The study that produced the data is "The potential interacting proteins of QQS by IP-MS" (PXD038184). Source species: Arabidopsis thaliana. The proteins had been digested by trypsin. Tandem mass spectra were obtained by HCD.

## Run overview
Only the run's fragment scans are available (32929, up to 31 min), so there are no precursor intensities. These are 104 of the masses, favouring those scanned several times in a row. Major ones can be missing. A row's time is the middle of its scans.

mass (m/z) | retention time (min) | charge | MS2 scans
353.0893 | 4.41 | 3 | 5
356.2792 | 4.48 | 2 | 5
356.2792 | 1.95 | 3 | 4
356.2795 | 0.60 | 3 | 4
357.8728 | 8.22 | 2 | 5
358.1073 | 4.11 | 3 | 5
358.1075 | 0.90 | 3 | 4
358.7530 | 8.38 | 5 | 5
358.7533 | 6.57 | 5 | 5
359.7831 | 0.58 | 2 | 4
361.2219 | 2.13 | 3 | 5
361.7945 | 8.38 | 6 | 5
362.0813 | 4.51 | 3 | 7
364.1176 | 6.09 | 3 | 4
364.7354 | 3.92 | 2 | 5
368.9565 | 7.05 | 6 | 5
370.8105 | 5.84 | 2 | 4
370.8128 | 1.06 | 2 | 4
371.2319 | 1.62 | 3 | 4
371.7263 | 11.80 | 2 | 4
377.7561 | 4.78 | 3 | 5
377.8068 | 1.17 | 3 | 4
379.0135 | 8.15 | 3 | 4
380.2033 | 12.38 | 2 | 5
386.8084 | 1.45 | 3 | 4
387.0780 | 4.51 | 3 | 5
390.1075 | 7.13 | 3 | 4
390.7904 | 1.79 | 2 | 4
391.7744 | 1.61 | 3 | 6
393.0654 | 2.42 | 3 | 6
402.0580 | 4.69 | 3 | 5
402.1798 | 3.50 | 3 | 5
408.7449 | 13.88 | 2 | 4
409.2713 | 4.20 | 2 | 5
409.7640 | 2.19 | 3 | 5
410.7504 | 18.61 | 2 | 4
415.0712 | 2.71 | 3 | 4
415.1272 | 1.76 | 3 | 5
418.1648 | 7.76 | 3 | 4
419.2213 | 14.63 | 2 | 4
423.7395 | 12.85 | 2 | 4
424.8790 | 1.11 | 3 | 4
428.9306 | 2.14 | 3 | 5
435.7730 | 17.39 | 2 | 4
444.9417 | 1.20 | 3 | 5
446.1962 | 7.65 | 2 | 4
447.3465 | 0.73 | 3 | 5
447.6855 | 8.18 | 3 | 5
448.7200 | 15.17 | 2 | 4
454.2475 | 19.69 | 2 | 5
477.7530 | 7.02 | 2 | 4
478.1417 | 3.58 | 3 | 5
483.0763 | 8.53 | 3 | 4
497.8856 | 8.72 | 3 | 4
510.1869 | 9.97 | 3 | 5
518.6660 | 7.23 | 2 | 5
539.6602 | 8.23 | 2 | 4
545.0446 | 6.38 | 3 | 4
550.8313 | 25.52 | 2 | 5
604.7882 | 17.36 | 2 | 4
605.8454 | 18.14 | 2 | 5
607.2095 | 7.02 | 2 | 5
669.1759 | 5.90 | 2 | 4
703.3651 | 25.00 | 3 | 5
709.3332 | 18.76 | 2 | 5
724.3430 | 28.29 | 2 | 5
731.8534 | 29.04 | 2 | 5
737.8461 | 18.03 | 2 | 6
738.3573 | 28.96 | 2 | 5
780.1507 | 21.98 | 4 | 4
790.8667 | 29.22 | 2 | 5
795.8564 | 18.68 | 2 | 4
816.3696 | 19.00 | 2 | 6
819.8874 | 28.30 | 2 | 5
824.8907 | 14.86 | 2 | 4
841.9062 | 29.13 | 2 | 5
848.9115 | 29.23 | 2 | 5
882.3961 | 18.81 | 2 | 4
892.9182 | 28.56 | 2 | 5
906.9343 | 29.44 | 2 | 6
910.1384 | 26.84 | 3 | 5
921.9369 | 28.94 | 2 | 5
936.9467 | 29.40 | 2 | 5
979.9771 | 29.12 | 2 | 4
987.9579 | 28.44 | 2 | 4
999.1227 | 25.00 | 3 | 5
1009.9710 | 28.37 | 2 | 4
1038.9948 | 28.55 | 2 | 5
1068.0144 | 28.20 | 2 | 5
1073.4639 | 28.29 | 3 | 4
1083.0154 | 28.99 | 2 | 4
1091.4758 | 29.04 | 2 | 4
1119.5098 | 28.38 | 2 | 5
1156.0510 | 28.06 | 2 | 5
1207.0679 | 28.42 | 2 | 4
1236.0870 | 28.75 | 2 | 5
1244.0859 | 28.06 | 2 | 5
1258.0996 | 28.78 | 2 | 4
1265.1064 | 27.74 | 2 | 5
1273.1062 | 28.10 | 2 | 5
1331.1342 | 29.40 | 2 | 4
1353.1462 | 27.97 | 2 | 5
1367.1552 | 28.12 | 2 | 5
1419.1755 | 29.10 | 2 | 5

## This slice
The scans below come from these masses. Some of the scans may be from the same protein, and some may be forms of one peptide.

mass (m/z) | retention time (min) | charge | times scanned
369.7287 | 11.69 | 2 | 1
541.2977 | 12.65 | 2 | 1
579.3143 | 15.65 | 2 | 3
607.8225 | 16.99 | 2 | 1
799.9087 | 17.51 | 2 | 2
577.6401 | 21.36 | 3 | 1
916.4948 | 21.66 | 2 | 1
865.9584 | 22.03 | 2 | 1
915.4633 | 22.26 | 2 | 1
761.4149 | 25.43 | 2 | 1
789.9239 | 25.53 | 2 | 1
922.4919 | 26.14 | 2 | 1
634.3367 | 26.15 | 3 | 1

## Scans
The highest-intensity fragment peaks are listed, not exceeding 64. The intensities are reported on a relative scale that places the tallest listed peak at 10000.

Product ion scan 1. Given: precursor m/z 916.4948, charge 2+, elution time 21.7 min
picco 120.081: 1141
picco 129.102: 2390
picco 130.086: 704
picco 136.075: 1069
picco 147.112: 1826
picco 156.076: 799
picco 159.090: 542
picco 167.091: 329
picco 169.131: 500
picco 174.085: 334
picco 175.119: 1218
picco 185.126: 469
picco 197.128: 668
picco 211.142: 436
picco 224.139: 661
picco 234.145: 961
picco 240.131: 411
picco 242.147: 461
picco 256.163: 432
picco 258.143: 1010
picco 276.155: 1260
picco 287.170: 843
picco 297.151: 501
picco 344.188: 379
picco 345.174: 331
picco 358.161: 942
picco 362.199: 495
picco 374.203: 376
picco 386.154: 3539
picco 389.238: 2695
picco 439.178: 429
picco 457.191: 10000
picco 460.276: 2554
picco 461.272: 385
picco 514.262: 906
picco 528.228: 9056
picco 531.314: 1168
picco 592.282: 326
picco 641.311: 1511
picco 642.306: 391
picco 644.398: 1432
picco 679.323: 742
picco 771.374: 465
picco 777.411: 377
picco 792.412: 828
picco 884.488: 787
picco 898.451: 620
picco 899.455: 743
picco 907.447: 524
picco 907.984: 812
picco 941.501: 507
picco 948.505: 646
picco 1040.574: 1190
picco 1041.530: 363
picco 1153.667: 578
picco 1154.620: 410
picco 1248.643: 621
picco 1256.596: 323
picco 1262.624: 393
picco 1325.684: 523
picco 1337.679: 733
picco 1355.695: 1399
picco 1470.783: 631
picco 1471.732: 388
Labelled peaks: 129.10 [y1-H2O]; 147.11 [y1]; 1040.57 [b10]; 234.15 [y2]; 514.26 [b4]; 792.41 [y7]; 907.98 [prec-NH3++]; 884.49 [b8]; 679.32 [y6]; 130.09 [y1-NH3]; 948.51 [y9]; 1470.78 [b14]; 1153.67 [b11]; 941.50 [b9]; 362.20 [y3]; 344.19 [y3-H2O]; 345.17 [y3-NH3]; 592.28 [y5]
Potential peptides:
  LREDGSLIGVLSTEQSK [very high]

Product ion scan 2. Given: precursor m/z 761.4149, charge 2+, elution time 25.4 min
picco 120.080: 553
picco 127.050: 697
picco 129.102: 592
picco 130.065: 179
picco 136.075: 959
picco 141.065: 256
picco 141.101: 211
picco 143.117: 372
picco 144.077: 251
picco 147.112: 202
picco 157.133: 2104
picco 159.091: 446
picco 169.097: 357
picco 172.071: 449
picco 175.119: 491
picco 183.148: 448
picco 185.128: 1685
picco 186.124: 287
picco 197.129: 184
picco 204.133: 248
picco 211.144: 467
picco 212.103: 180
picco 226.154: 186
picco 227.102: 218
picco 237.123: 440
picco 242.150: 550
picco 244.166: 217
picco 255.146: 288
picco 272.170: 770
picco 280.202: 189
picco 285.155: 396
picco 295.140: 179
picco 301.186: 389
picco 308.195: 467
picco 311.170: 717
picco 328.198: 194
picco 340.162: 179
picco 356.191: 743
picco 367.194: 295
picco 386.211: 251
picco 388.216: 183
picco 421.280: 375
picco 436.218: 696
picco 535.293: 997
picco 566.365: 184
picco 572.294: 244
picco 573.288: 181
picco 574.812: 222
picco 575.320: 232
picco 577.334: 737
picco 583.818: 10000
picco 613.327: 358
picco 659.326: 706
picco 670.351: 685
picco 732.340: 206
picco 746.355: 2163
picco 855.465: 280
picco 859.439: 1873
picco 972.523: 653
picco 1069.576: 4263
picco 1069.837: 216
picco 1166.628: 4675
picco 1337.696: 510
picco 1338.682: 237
Labelled peaks: 583.82 [y10++]; 1166.63 [y10]; 1069.58 [y9]; 746.36 [y6]; 157.13 [a2]; 859.44 [y7]; 185.13 [b2]; 535.29 [y9++]; 272.17 [y2]; 356.19 [b4]; 659.33 [y5]; 436.22 [b5-NH3]; 972.52 [y8]; 242.15 [b3]; 1337.70 [y12]; 175.12 [y1]; 308.20 [internal PPL]; 211.14 [internal PL]; 172.07 [internal GN]; 183.15 [internal PL-CO]; 159.09 [imm W]; 285.16 [internal LGN]; 421.28 [internal PPLL]; 255.15 [y2-NH3]; 144.08 [internal GN-CO]; 386.21 [y3]; 572.29 [y4]; 574.81 [y10-H2O++]; 328.20 [a4]; 212.10 [internal NP]
Potential peptides:
  ALGNPPLLSSWNPR [very high]

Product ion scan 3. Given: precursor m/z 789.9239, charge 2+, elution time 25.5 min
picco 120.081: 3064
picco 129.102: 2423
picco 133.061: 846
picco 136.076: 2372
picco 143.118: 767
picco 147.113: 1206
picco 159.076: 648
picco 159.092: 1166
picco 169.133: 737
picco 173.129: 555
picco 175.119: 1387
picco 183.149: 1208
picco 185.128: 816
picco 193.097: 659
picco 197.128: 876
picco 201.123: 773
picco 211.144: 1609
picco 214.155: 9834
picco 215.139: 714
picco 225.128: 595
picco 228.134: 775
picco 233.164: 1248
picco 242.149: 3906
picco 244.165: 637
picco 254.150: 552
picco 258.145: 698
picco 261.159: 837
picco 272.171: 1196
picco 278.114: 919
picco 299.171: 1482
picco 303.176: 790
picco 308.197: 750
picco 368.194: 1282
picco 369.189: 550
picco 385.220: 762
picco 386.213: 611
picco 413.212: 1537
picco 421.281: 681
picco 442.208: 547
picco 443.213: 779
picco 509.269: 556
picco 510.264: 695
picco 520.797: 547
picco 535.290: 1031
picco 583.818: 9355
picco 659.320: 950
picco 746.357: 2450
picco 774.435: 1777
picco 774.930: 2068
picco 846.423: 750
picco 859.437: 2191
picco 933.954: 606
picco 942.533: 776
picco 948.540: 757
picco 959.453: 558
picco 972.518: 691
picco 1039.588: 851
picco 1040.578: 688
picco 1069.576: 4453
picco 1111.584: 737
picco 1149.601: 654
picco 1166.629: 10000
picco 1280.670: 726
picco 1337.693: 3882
Relative to scan 2, the neutral mass is about 57.02 Da heavier. The peaks in common include that scan's y6, y7, y8, y9, y9++, y10, y10++ and y12. Moved by the same mass: scan 2's b2 to 242.15, b3 to 299.17, b4 to 413.21.
Labelled peaks: 1166.63 [y10]; 214.16 [a2]; 583.82 [y10++]; 1069.58 [y9]; 242.15 [b2]; 1337.69 [y12]; 746.36 [y6]; 859.44 [y7]; 211.14 [internal PL]; 413.21 [b4]; 299.17 [b3]; 175.12 [y1]; 183.15 [internal PL-CO]; 272.17 [y2]; 159.09 [imm W]; 535.29 [y9++]; 659.32 [y5]; 201.12 [internal LS]; 385.22 [a4]; 308.20 [internal PPL]; 1280.67 [y11]; 510.26 [b5]; 972.52 [y8]; 421.28 [internal PPLL]; 1149.60 [y10-NH3]; 386.21 [y3]; 173.13 [internal LS-CO]; 369.19 [y3-NH3]
Potential peptides:
  (cam)-ALGNPPLLSSWNPR [moderate]

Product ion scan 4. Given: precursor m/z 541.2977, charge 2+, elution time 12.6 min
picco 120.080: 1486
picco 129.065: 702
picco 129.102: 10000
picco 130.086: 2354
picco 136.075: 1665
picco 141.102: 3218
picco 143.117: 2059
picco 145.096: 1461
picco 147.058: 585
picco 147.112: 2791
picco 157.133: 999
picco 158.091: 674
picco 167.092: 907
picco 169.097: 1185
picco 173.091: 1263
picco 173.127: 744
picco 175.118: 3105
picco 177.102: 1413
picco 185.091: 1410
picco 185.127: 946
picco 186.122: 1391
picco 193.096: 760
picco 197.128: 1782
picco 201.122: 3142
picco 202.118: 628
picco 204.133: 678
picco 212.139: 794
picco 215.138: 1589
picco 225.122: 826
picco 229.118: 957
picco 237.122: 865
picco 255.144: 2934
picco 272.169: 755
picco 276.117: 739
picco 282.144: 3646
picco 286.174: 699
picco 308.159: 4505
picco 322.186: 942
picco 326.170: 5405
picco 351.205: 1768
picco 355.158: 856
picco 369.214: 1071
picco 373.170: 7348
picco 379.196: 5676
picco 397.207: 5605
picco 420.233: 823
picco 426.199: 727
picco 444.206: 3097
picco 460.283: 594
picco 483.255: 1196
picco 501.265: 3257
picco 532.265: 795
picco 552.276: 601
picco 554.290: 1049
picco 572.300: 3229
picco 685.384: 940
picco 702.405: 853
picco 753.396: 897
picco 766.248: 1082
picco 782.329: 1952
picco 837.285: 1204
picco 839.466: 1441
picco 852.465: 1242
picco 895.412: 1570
Labelled peaks: 129.10 [y1-H2O]; 379.20 [y3-H2O]; 397.21 [y3]; 572.30 [b6]; 147.11 [y1]; 130.09 [y1-NH3]; 136.08 [imm Y]; 554.29 [b6-H2O]; 685.38 [b7]
Potential peptides:
  KASGDILSYK [high]

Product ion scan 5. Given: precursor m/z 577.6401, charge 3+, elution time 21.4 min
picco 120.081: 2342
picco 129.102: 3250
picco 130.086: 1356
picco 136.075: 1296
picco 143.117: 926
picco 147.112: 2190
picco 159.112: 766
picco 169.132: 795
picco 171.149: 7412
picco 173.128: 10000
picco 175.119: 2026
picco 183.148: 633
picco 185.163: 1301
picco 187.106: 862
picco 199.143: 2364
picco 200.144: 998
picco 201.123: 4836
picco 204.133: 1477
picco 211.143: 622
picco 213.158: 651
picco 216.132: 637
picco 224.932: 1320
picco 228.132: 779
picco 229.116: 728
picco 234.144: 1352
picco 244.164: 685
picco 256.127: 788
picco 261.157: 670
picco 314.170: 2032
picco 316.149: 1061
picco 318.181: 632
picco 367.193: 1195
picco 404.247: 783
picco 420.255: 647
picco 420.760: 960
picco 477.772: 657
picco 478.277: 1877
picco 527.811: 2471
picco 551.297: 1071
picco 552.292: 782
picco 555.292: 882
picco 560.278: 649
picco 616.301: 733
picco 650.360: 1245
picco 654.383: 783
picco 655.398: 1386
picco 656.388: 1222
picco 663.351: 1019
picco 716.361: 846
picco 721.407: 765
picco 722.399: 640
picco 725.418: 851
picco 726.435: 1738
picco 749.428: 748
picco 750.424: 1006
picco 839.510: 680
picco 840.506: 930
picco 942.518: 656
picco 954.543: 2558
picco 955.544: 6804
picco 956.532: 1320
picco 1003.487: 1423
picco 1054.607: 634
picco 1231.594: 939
Labelled peaks: 173.13 [a2]; 201.12 [b2]; 129.10 [y1-H2O]; 147.11 [y1]; 204.13 [y2]; 1003.49 [y8]; 130.09 [y1-NH3]; 136.08 [imm Y]; 367.19 [y3]; 316.15 [internal SLD]; 1231.59 [y10]; 187.11 [y2-NH3]; 716.36 [y12++]; 616.30 [y10++]
Potential peptides:
  SIVSLDLSQNH(cam)IYGK [moderate]

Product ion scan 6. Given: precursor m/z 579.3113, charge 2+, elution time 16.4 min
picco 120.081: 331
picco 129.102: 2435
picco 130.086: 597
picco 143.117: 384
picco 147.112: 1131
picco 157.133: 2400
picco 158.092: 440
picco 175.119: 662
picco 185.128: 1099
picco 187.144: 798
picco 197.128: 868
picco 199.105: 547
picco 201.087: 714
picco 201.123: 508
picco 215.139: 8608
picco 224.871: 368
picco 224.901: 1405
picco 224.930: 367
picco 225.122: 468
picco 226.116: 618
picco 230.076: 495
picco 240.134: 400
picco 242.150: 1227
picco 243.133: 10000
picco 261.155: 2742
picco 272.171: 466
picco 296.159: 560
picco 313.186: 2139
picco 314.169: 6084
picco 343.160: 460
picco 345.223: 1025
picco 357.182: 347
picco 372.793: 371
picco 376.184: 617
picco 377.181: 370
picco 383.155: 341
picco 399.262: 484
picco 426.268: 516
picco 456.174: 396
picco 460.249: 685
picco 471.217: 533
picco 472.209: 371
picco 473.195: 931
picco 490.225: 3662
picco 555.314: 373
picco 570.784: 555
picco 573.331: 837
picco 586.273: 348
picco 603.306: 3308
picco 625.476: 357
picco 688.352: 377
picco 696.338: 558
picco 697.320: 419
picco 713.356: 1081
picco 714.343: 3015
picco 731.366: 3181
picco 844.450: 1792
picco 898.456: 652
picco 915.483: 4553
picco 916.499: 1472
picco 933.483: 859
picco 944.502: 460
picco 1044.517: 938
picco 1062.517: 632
Labelled peaks: 243.13 [b2]; 215.14 [a2]; 314.17 [b3]; 915.48 [y8]; 490.23 [y4]; 603.31 [y5]; 731.37 [y6]; 714.34 [y6-NH3]; 261.16 [y2]; 129.10 [y1-H2O]; 157.13 [internal AI-CO]; 313.19 [internal AIQ]; 844.45 [y7]; 242.15 [internal IQ]; 147.11 [y1]; 185.13 [internal AI]; 713.36 [y6-H2O]; 1044.52 [y9]; 473.20 [y4-NH3]; 201.09 [internal EA]; 898.46 [y8-NH3]; 376.18 [y3]; 130.09 [y1-NH3]; 296.16 [b3-H2O]; 471.22 [internal QIND]; 426.27 [internal AIQI]; 230.08 [internal ND]; 225.12 [b2-H2O]; 343.16 [internal IND]; 555.31 [b5]; 472.21 [y4-H2O]; 586.27 [y5-NH3]; 357.18 [y6-H2O++]
Potential peptides:
  LEAIQINDNK [very high]

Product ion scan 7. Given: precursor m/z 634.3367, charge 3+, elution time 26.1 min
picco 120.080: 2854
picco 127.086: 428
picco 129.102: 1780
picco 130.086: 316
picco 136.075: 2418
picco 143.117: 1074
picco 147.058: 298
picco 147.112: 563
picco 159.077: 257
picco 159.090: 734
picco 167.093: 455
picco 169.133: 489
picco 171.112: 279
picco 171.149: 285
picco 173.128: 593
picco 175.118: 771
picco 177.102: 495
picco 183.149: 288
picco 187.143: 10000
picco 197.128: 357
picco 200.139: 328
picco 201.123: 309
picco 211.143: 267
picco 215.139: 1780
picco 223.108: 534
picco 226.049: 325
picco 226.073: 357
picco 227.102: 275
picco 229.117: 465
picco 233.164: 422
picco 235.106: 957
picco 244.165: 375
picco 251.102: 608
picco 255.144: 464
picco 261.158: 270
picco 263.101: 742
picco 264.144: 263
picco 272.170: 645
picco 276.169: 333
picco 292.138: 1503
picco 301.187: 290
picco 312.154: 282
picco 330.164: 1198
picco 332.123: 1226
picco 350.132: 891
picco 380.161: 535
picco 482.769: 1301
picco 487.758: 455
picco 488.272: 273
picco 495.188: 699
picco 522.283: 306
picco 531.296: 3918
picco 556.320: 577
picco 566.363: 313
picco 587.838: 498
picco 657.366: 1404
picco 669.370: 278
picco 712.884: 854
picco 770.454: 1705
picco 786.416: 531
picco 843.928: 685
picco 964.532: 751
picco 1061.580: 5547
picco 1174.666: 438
Labelled peaks: 187.14 [a2]; 1061.58 [y9]; 531.30 [y9++]; 120.08 [imm F]; 136.08 [imm Y]; 215.14 [b2]; 770.45 [y7]; 292.14 [internal PH(cam)]; 657.37 [y6]; 482.77 [y8++]; 332.12 [internal DFS-H2O]; 330.16 [b3]; 235.11 [internal FS]; 350.13 [internal DFS]; 712.88 [y12++]; 175.12 [y1]; 964.53 [y8]; 263.10 [internal DF]; 843.93 [y14++]; 272.17 [y2]; 251.10 [internal SY]; 556.32 [y5]; 223.11 [internal SY-CO]; 786.42 [y13++]; 587.84 [y10++]; 229.12 [internal LD]; 255.14 [y2-NH3]; 1174.67 [y10]; 197.13 [b2-H2O]; 201.12 [internal LD-CO]; 183.15 [internal LP-CO]; 312.15 [b3-H2O]; 669.37 [y11++]; 211.14 [internal LP]; 264.14 [internal PH(cam)-CO]; 159.08 [internal TG]
Potential peptides:
  TLDFSYLPH(cam)LTGNIPR [high]

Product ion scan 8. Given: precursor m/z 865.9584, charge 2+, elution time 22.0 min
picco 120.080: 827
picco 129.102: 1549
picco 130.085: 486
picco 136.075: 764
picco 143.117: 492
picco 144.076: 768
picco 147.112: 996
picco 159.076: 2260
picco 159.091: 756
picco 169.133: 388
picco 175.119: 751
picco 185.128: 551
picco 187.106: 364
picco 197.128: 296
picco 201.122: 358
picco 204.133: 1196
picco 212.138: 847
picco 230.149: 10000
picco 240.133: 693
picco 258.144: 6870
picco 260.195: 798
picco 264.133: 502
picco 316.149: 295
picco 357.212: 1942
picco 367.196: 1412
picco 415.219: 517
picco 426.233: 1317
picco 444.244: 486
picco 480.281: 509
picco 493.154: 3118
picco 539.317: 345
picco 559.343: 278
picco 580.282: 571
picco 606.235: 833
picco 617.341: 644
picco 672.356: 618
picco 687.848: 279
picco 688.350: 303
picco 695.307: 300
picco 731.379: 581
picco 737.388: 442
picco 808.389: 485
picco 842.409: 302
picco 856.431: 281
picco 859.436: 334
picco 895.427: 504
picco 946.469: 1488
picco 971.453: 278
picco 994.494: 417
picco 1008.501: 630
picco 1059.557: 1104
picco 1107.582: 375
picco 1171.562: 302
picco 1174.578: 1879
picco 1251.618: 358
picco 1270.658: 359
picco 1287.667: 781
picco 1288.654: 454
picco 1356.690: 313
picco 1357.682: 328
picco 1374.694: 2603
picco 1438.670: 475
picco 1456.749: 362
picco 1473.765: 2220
Labelled peaks: 230.15 [a2]; 258.14 [b2]; 1374.69 [y12]; 1473.77 [y13]; 357.21 [b3]; 1174.58 [y10]; 129.10 [y1-H2O]; 946.47 [y8]; 367.20 [y3]; 426.23 [b4-H2O]; 204.13 [y2]; 1059.56 [y9]; 147.11 [y1]; 1287.67 [y11]; 136.08 [imm Y]; 240.13 [b2-H2O]; 617.34 [y5]; 672.36 [b6]; 731.38 [y6]; 415.22 [internal VSLD]; 480.28 [y4]; 444.24 [b4]; 130.09 [y1-NH3]; 737.39 [y13++]; 187.11 [y2-NH3]; 1456.75 [y13-NH3]; 201.12 [internal SL]; 1251.62 [b11]; 539.32 [b5-H2O]; 859.44 [y7]; 1357.68 [y12-NH3]; 1356.69 [y12-H2O]; 688.35 [y12++ isotope]; 842.41 [y7-NH3]; 316.15 [internal SLD]; 687.85 [y12++]
Potential peptides:
  (cam)-SIVSLDLSQNHIYGK [moderate]

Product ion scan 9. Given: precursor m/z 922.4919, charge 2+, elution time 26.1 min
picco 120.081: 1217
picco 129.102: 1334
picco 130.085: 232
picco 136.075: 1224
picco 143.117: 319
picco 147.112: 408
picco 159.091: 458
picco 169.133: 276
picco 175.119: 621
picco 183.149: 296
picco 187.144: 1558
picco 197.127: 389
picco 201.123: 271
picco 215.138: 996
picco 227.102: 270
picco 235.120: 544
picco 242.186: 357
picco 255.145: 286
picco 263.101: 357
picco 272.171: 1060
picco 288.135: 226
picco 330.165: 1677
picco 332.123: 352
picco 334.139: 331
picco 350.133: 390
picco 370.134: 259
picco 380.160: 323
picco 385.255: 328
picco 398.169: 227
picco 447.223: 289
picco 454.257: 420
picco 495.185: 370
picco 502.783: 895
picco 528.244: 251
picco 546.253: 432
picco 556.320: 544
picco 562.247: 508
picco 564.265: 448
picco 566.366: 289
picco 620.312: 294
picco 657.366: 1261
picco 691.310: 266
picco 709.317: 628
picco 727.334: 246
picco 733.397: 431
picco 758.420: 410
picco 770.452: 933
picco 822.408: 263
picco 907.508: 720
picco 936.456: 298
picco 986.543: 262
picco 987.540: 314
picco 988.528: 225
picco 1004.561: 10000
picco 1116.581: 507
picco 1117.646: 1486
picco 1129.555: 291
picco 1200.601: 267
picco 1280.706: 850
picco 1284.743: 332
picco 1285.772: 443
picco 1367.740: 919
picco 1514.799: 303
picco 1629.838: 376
Against scan 7, the neutral mass is about 57.02 Da lighter. Shared peaks include that scan's b2, b3, y1, y2, y5, y6 and y7. Shifted by that mass, divided by the ion's charge: scan 7's y8 to 907.51, y8++ to 454.26, y9 to 1004.56, y9++ to 502.78, y10 to 1117.65.
Labelled peaks: 1004.56 [y9]; 330.17 [b3]; 187.14 [a2]; 1117.65 [y10]; 657.37 [y6]; 136.08 [imm Y]; 120.08 [imm F]; 272.17 [y2]; 215.14 [b2]; 770.45 [y7]; 1367.74 [y12]; 502.78 [y9++]; 1280.71 [y11]; 907.51 [y8]; 709.32 [b6-H2O]; 175.12 [y1]; 556.32 [y5]; 235.12 [internal PH]; 564.27 [b5]; 546.25 [b5-H2O]; 454.26 [y8++]; 350.13 [internal DFS]; 197.13 [b2-H2O]; 1629.84 [y14]; 263.10 [internal DF]; 332.12 [internal DFS-H2O]; 385.26 [y3]; 380.16 [internal FSY-H2O]; 987.54 [y9-NH3]; 1514.80 [y13]; 620.31 [internal PHLTGN]; 255.15 [y2-NH3]; 822.41 [b7-H2O]; 986.54 [y9-H2O]; 727.33 [b6]; 398.17 [internal FSY]
Potential peptides:
  TLDFSYLPHLTGNIPR [very high]

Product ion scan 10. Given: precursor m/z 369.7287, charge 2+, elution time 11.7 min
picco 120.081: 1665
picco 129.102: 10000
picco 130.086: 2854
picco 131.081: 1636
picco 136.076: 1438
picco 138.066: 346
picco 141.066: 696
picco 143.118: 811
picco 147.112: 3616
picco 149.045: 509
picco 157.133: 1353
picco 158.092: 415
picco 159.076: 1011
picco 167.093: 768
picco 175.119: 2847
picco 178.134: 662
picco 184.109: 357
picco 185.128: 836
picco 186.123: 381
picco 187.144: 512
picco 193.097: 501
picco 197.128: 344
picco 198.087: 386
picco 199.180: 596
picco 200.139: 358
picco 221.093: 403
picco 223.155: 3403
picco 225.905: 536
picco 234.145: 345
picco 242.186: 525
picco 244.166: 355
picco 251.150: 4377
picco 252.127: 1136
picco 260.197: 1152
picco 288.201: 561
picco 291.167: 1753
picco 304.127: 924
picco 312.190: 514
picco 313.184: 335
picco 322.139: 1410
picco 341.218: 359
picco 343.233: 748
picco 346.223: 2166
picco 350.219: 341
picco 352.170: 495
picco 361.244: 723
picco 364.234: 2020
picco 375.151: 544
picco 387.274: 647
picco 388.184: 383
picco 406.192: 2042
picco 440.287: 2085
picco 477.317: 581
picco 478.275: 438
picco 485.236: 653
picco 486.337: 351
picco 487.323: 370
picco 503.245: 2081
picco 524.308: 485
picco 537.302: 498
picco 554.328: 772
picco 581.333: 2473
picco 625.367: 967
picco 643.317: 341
Labelled peaks: 129.10 [y1-H2O]; 147.11 [y1]; 130.09 [y1-NH3]; 440.29 [y4]; 157.13 [a2]; 625.37 [y6]; 185.13 [b2]; 554.33 [y5]; 343.23 [y3]; 537.30 [y5-NH3]; 313.18 [y6++]
Potential peptides:
  LANPPVK [very high]

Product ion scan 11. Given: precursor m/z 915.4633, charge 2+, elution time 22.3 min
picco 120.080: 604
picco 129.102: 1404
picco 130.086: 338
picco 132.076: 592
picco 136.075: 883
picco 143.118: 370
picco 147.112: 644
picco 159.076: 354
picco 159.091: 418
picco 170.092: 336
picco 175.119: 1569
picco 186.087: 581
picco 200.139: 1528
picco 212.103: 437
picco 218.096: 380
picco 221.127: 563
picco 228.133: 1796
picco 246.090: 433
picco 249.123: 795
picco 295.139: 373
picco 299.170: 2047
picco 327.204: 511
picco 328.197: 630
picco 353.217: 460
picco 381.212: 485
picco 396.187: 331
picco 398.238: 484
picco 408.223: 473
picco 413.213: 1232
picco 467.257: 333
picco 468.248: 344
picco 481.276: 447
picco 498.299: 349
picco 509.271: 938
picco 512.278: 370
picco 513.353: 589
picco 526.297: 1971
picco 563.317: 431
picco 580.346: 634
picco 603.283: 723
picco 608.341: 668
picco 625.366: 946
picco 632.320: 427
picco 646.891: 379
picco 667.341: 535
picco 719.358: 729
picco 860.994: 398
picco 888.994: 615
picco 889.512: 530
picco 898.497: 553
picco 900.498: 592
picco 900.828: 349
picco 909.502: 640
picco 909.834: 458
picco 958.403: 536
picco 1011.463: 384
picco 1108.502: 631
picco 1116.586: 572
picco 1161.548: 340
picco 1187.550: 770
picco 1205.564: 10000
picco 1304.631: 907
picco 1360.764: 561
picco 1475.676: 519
Labelled peaks: 1205.56 [y11]; 299.17 [b3]; 526.30 [b5]; 228.13 [b2]; 200.14 [a2]; 129.10 [y1-H2O]; 413.21 [b4]; 625.37 [b6]; 509.27 [b5-NH3]; 1304.63 [y12]; 136.08 [imm Y]; 1187.55 [y11-H2O]; 719.36 [y7]; 603.28 [y11++]; 608.34 [b6-NH3]; 147.11 [y1]; 1108.50 [y10]; 186.09 [internal AN]; 327.20 [internal NLV]; 398.24 [internal ANLV]; 632.32 [y6]; 1011.46 [y9]; 498.30 [a5]; 130.09 [y1-NH3]; 396.19 [b4-NH3]
Potential peptides:
  NIANLVPPYESGPTETK [very high]

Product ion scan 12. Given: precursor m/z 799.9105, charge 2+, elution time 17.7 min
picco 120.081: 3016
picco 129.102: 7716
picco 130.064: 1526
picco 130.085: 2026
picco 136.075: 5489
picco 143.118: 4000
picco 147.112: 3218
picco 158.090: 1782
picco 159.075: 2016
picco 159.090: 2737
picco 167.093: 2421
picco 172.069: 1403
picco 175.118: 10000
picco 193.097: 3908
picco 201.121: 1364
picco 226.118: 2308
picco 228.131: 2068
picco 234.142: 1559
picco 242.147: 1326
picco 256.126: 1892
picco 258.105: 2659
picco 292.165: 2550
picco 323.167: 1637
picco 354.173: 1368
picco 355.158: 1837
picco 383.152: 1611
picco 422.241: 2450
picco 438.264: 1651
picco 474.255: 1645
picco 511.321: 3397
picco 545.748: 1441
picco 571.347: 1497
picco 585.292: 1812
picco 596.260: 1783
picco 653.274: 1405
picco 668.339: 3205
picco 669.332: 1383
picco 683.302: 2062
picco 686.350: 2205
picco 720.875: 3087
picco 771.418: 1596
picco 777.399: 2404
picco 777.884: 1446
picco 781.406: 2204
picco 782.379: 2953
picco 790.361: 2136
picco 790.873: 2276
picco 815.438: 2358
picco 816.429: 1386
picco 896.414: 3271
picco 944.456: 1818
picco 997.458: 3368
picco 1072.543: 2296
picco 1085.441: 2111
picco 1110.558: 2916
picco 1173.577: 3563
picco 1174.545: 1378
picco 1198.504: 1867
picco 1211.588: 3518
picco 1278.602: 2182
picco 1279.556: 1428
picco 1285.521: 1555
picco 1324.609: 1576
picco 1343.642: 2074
Labelled peaks: 175.12 [y1]; 1173.58 [y11]; 720.88 [y14++]; 815.44 [y8]; 1072.54 [y10]; 228.13 [a2]; 159.08 [b1]; 256.13 [b2]; 158.09 [y1-NH3]
Potential peptides:
  (cam)-TPGLTQEANGVAIDR [very low]

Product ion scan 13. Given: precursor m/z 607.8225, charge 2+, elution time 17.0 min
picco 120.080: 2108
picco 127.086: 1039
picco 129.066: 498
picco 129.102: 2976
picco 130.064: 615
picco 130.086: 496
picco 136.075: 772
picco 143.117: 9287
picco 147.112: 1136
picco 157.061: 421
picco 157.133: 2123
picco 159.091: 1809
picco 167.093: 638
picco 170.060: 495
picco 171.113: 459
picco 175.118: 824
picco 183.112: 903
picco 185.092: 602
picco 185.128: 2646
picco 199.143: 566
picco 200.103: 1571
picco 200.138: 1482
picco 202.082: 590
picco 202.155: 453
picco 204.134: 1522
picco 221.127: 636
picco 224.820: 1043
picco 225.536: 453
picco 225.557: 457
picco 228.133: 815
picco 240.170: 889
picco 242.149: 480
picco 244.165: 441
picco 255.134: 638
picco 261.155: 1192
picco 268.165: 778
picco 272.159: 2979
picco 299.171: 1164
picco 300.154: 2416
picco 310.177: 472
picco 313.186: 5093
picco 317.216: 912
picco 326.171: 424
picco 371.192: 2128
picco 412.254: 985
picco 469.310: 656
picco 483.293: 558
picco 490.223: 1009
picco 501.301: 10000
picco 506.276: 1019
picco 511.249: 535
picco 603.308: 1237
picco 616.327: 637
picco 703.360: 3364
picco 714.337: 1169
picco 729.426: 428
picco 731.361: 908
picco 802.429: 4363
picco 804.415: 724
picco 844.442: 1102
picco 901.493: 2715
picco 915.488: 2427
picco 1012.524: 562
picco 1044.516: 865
Against scan 6, this peptide measures about 57.02 Da heavier. Shared peaks include scan 6's y1, y2, y4, y5, y6, y7, y8 and y9. Shifted by that mass: that scan's b2 to 300.15, b3 to 371.19.
Labelled peaks: 143.12 [a1]; 313.19 [internal AIQ]; 272.16 [a2]; 129.10 [y1-H2O]; 915.49 [y8]; 300.15 [b2]; 371.19 [b3]; 603.31 [y5]; 261.16 [y2]; 714.34 [y6-NH3]; 147.11 [y1]; 844.44 [y7]; 490.22 [y4]; 731.36 [y6]; 1044.52 [y9]; 130.09 [y1-NH3]; 171.11 [b1]
Potential peptides:
  (cam)-LEAIQINDNK [moderate]
  LE(cam)AIQINDNK [very low]

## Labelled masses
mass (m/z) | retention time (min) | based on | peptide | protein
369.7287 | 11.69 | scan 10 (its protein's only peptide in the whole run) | LANPPVK | TS2 (rests on one peptide)
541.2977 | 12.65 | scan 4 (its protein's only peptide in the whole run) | KASGDILSYK | ACC2 (rests on one peptide)
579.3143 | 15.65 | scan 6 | LEAIQINDNK | FLR1
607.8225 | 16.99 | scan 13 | (cam)-LEAIQINDNK (site uncertain) | FLR1
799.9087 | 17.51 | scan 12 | (cam)-TPGLTQEANGVAIDR (only a guess) | BCA5, if the peptide is right
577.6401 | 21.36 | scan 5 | SIVSLDLSQNH(cam)IYGK (uncertain) | FLR1, if the peptide is right
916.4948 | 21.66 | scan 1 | LREDGSLIGVLSTEQSK | CARA
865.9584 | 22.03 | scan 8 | (cam)-SIVSLDLSQNHIYGK (uncertain) | FLR1, if the peptide is right
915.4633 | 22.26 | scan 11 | NIANLVPPYESGPTETK | BCA5
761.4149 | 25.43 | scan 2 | ALGNPPLLSSWNPR | FLR1
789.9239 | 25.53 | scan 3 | (cam)-ALGNPPLLSSWNPR (uncertain) | FLR1, if the peptide is right
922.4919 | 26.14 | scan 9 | TLDFSYLPHLTGNIPR | FLR1
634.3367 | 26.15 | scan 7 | TLDFSYLPH(cam)LTGNIPR | FLR1

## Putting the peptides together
- Scans 2, 6, 7, 9 and 13: 3 peptides of Leucine-rich repeat protein FLOR 1 (FLR1, Q9LH52). These scans cover residues 38-51, 94-109 and 165-174 of its 325 residues. Scans 3, 5 and 8 may belong here too.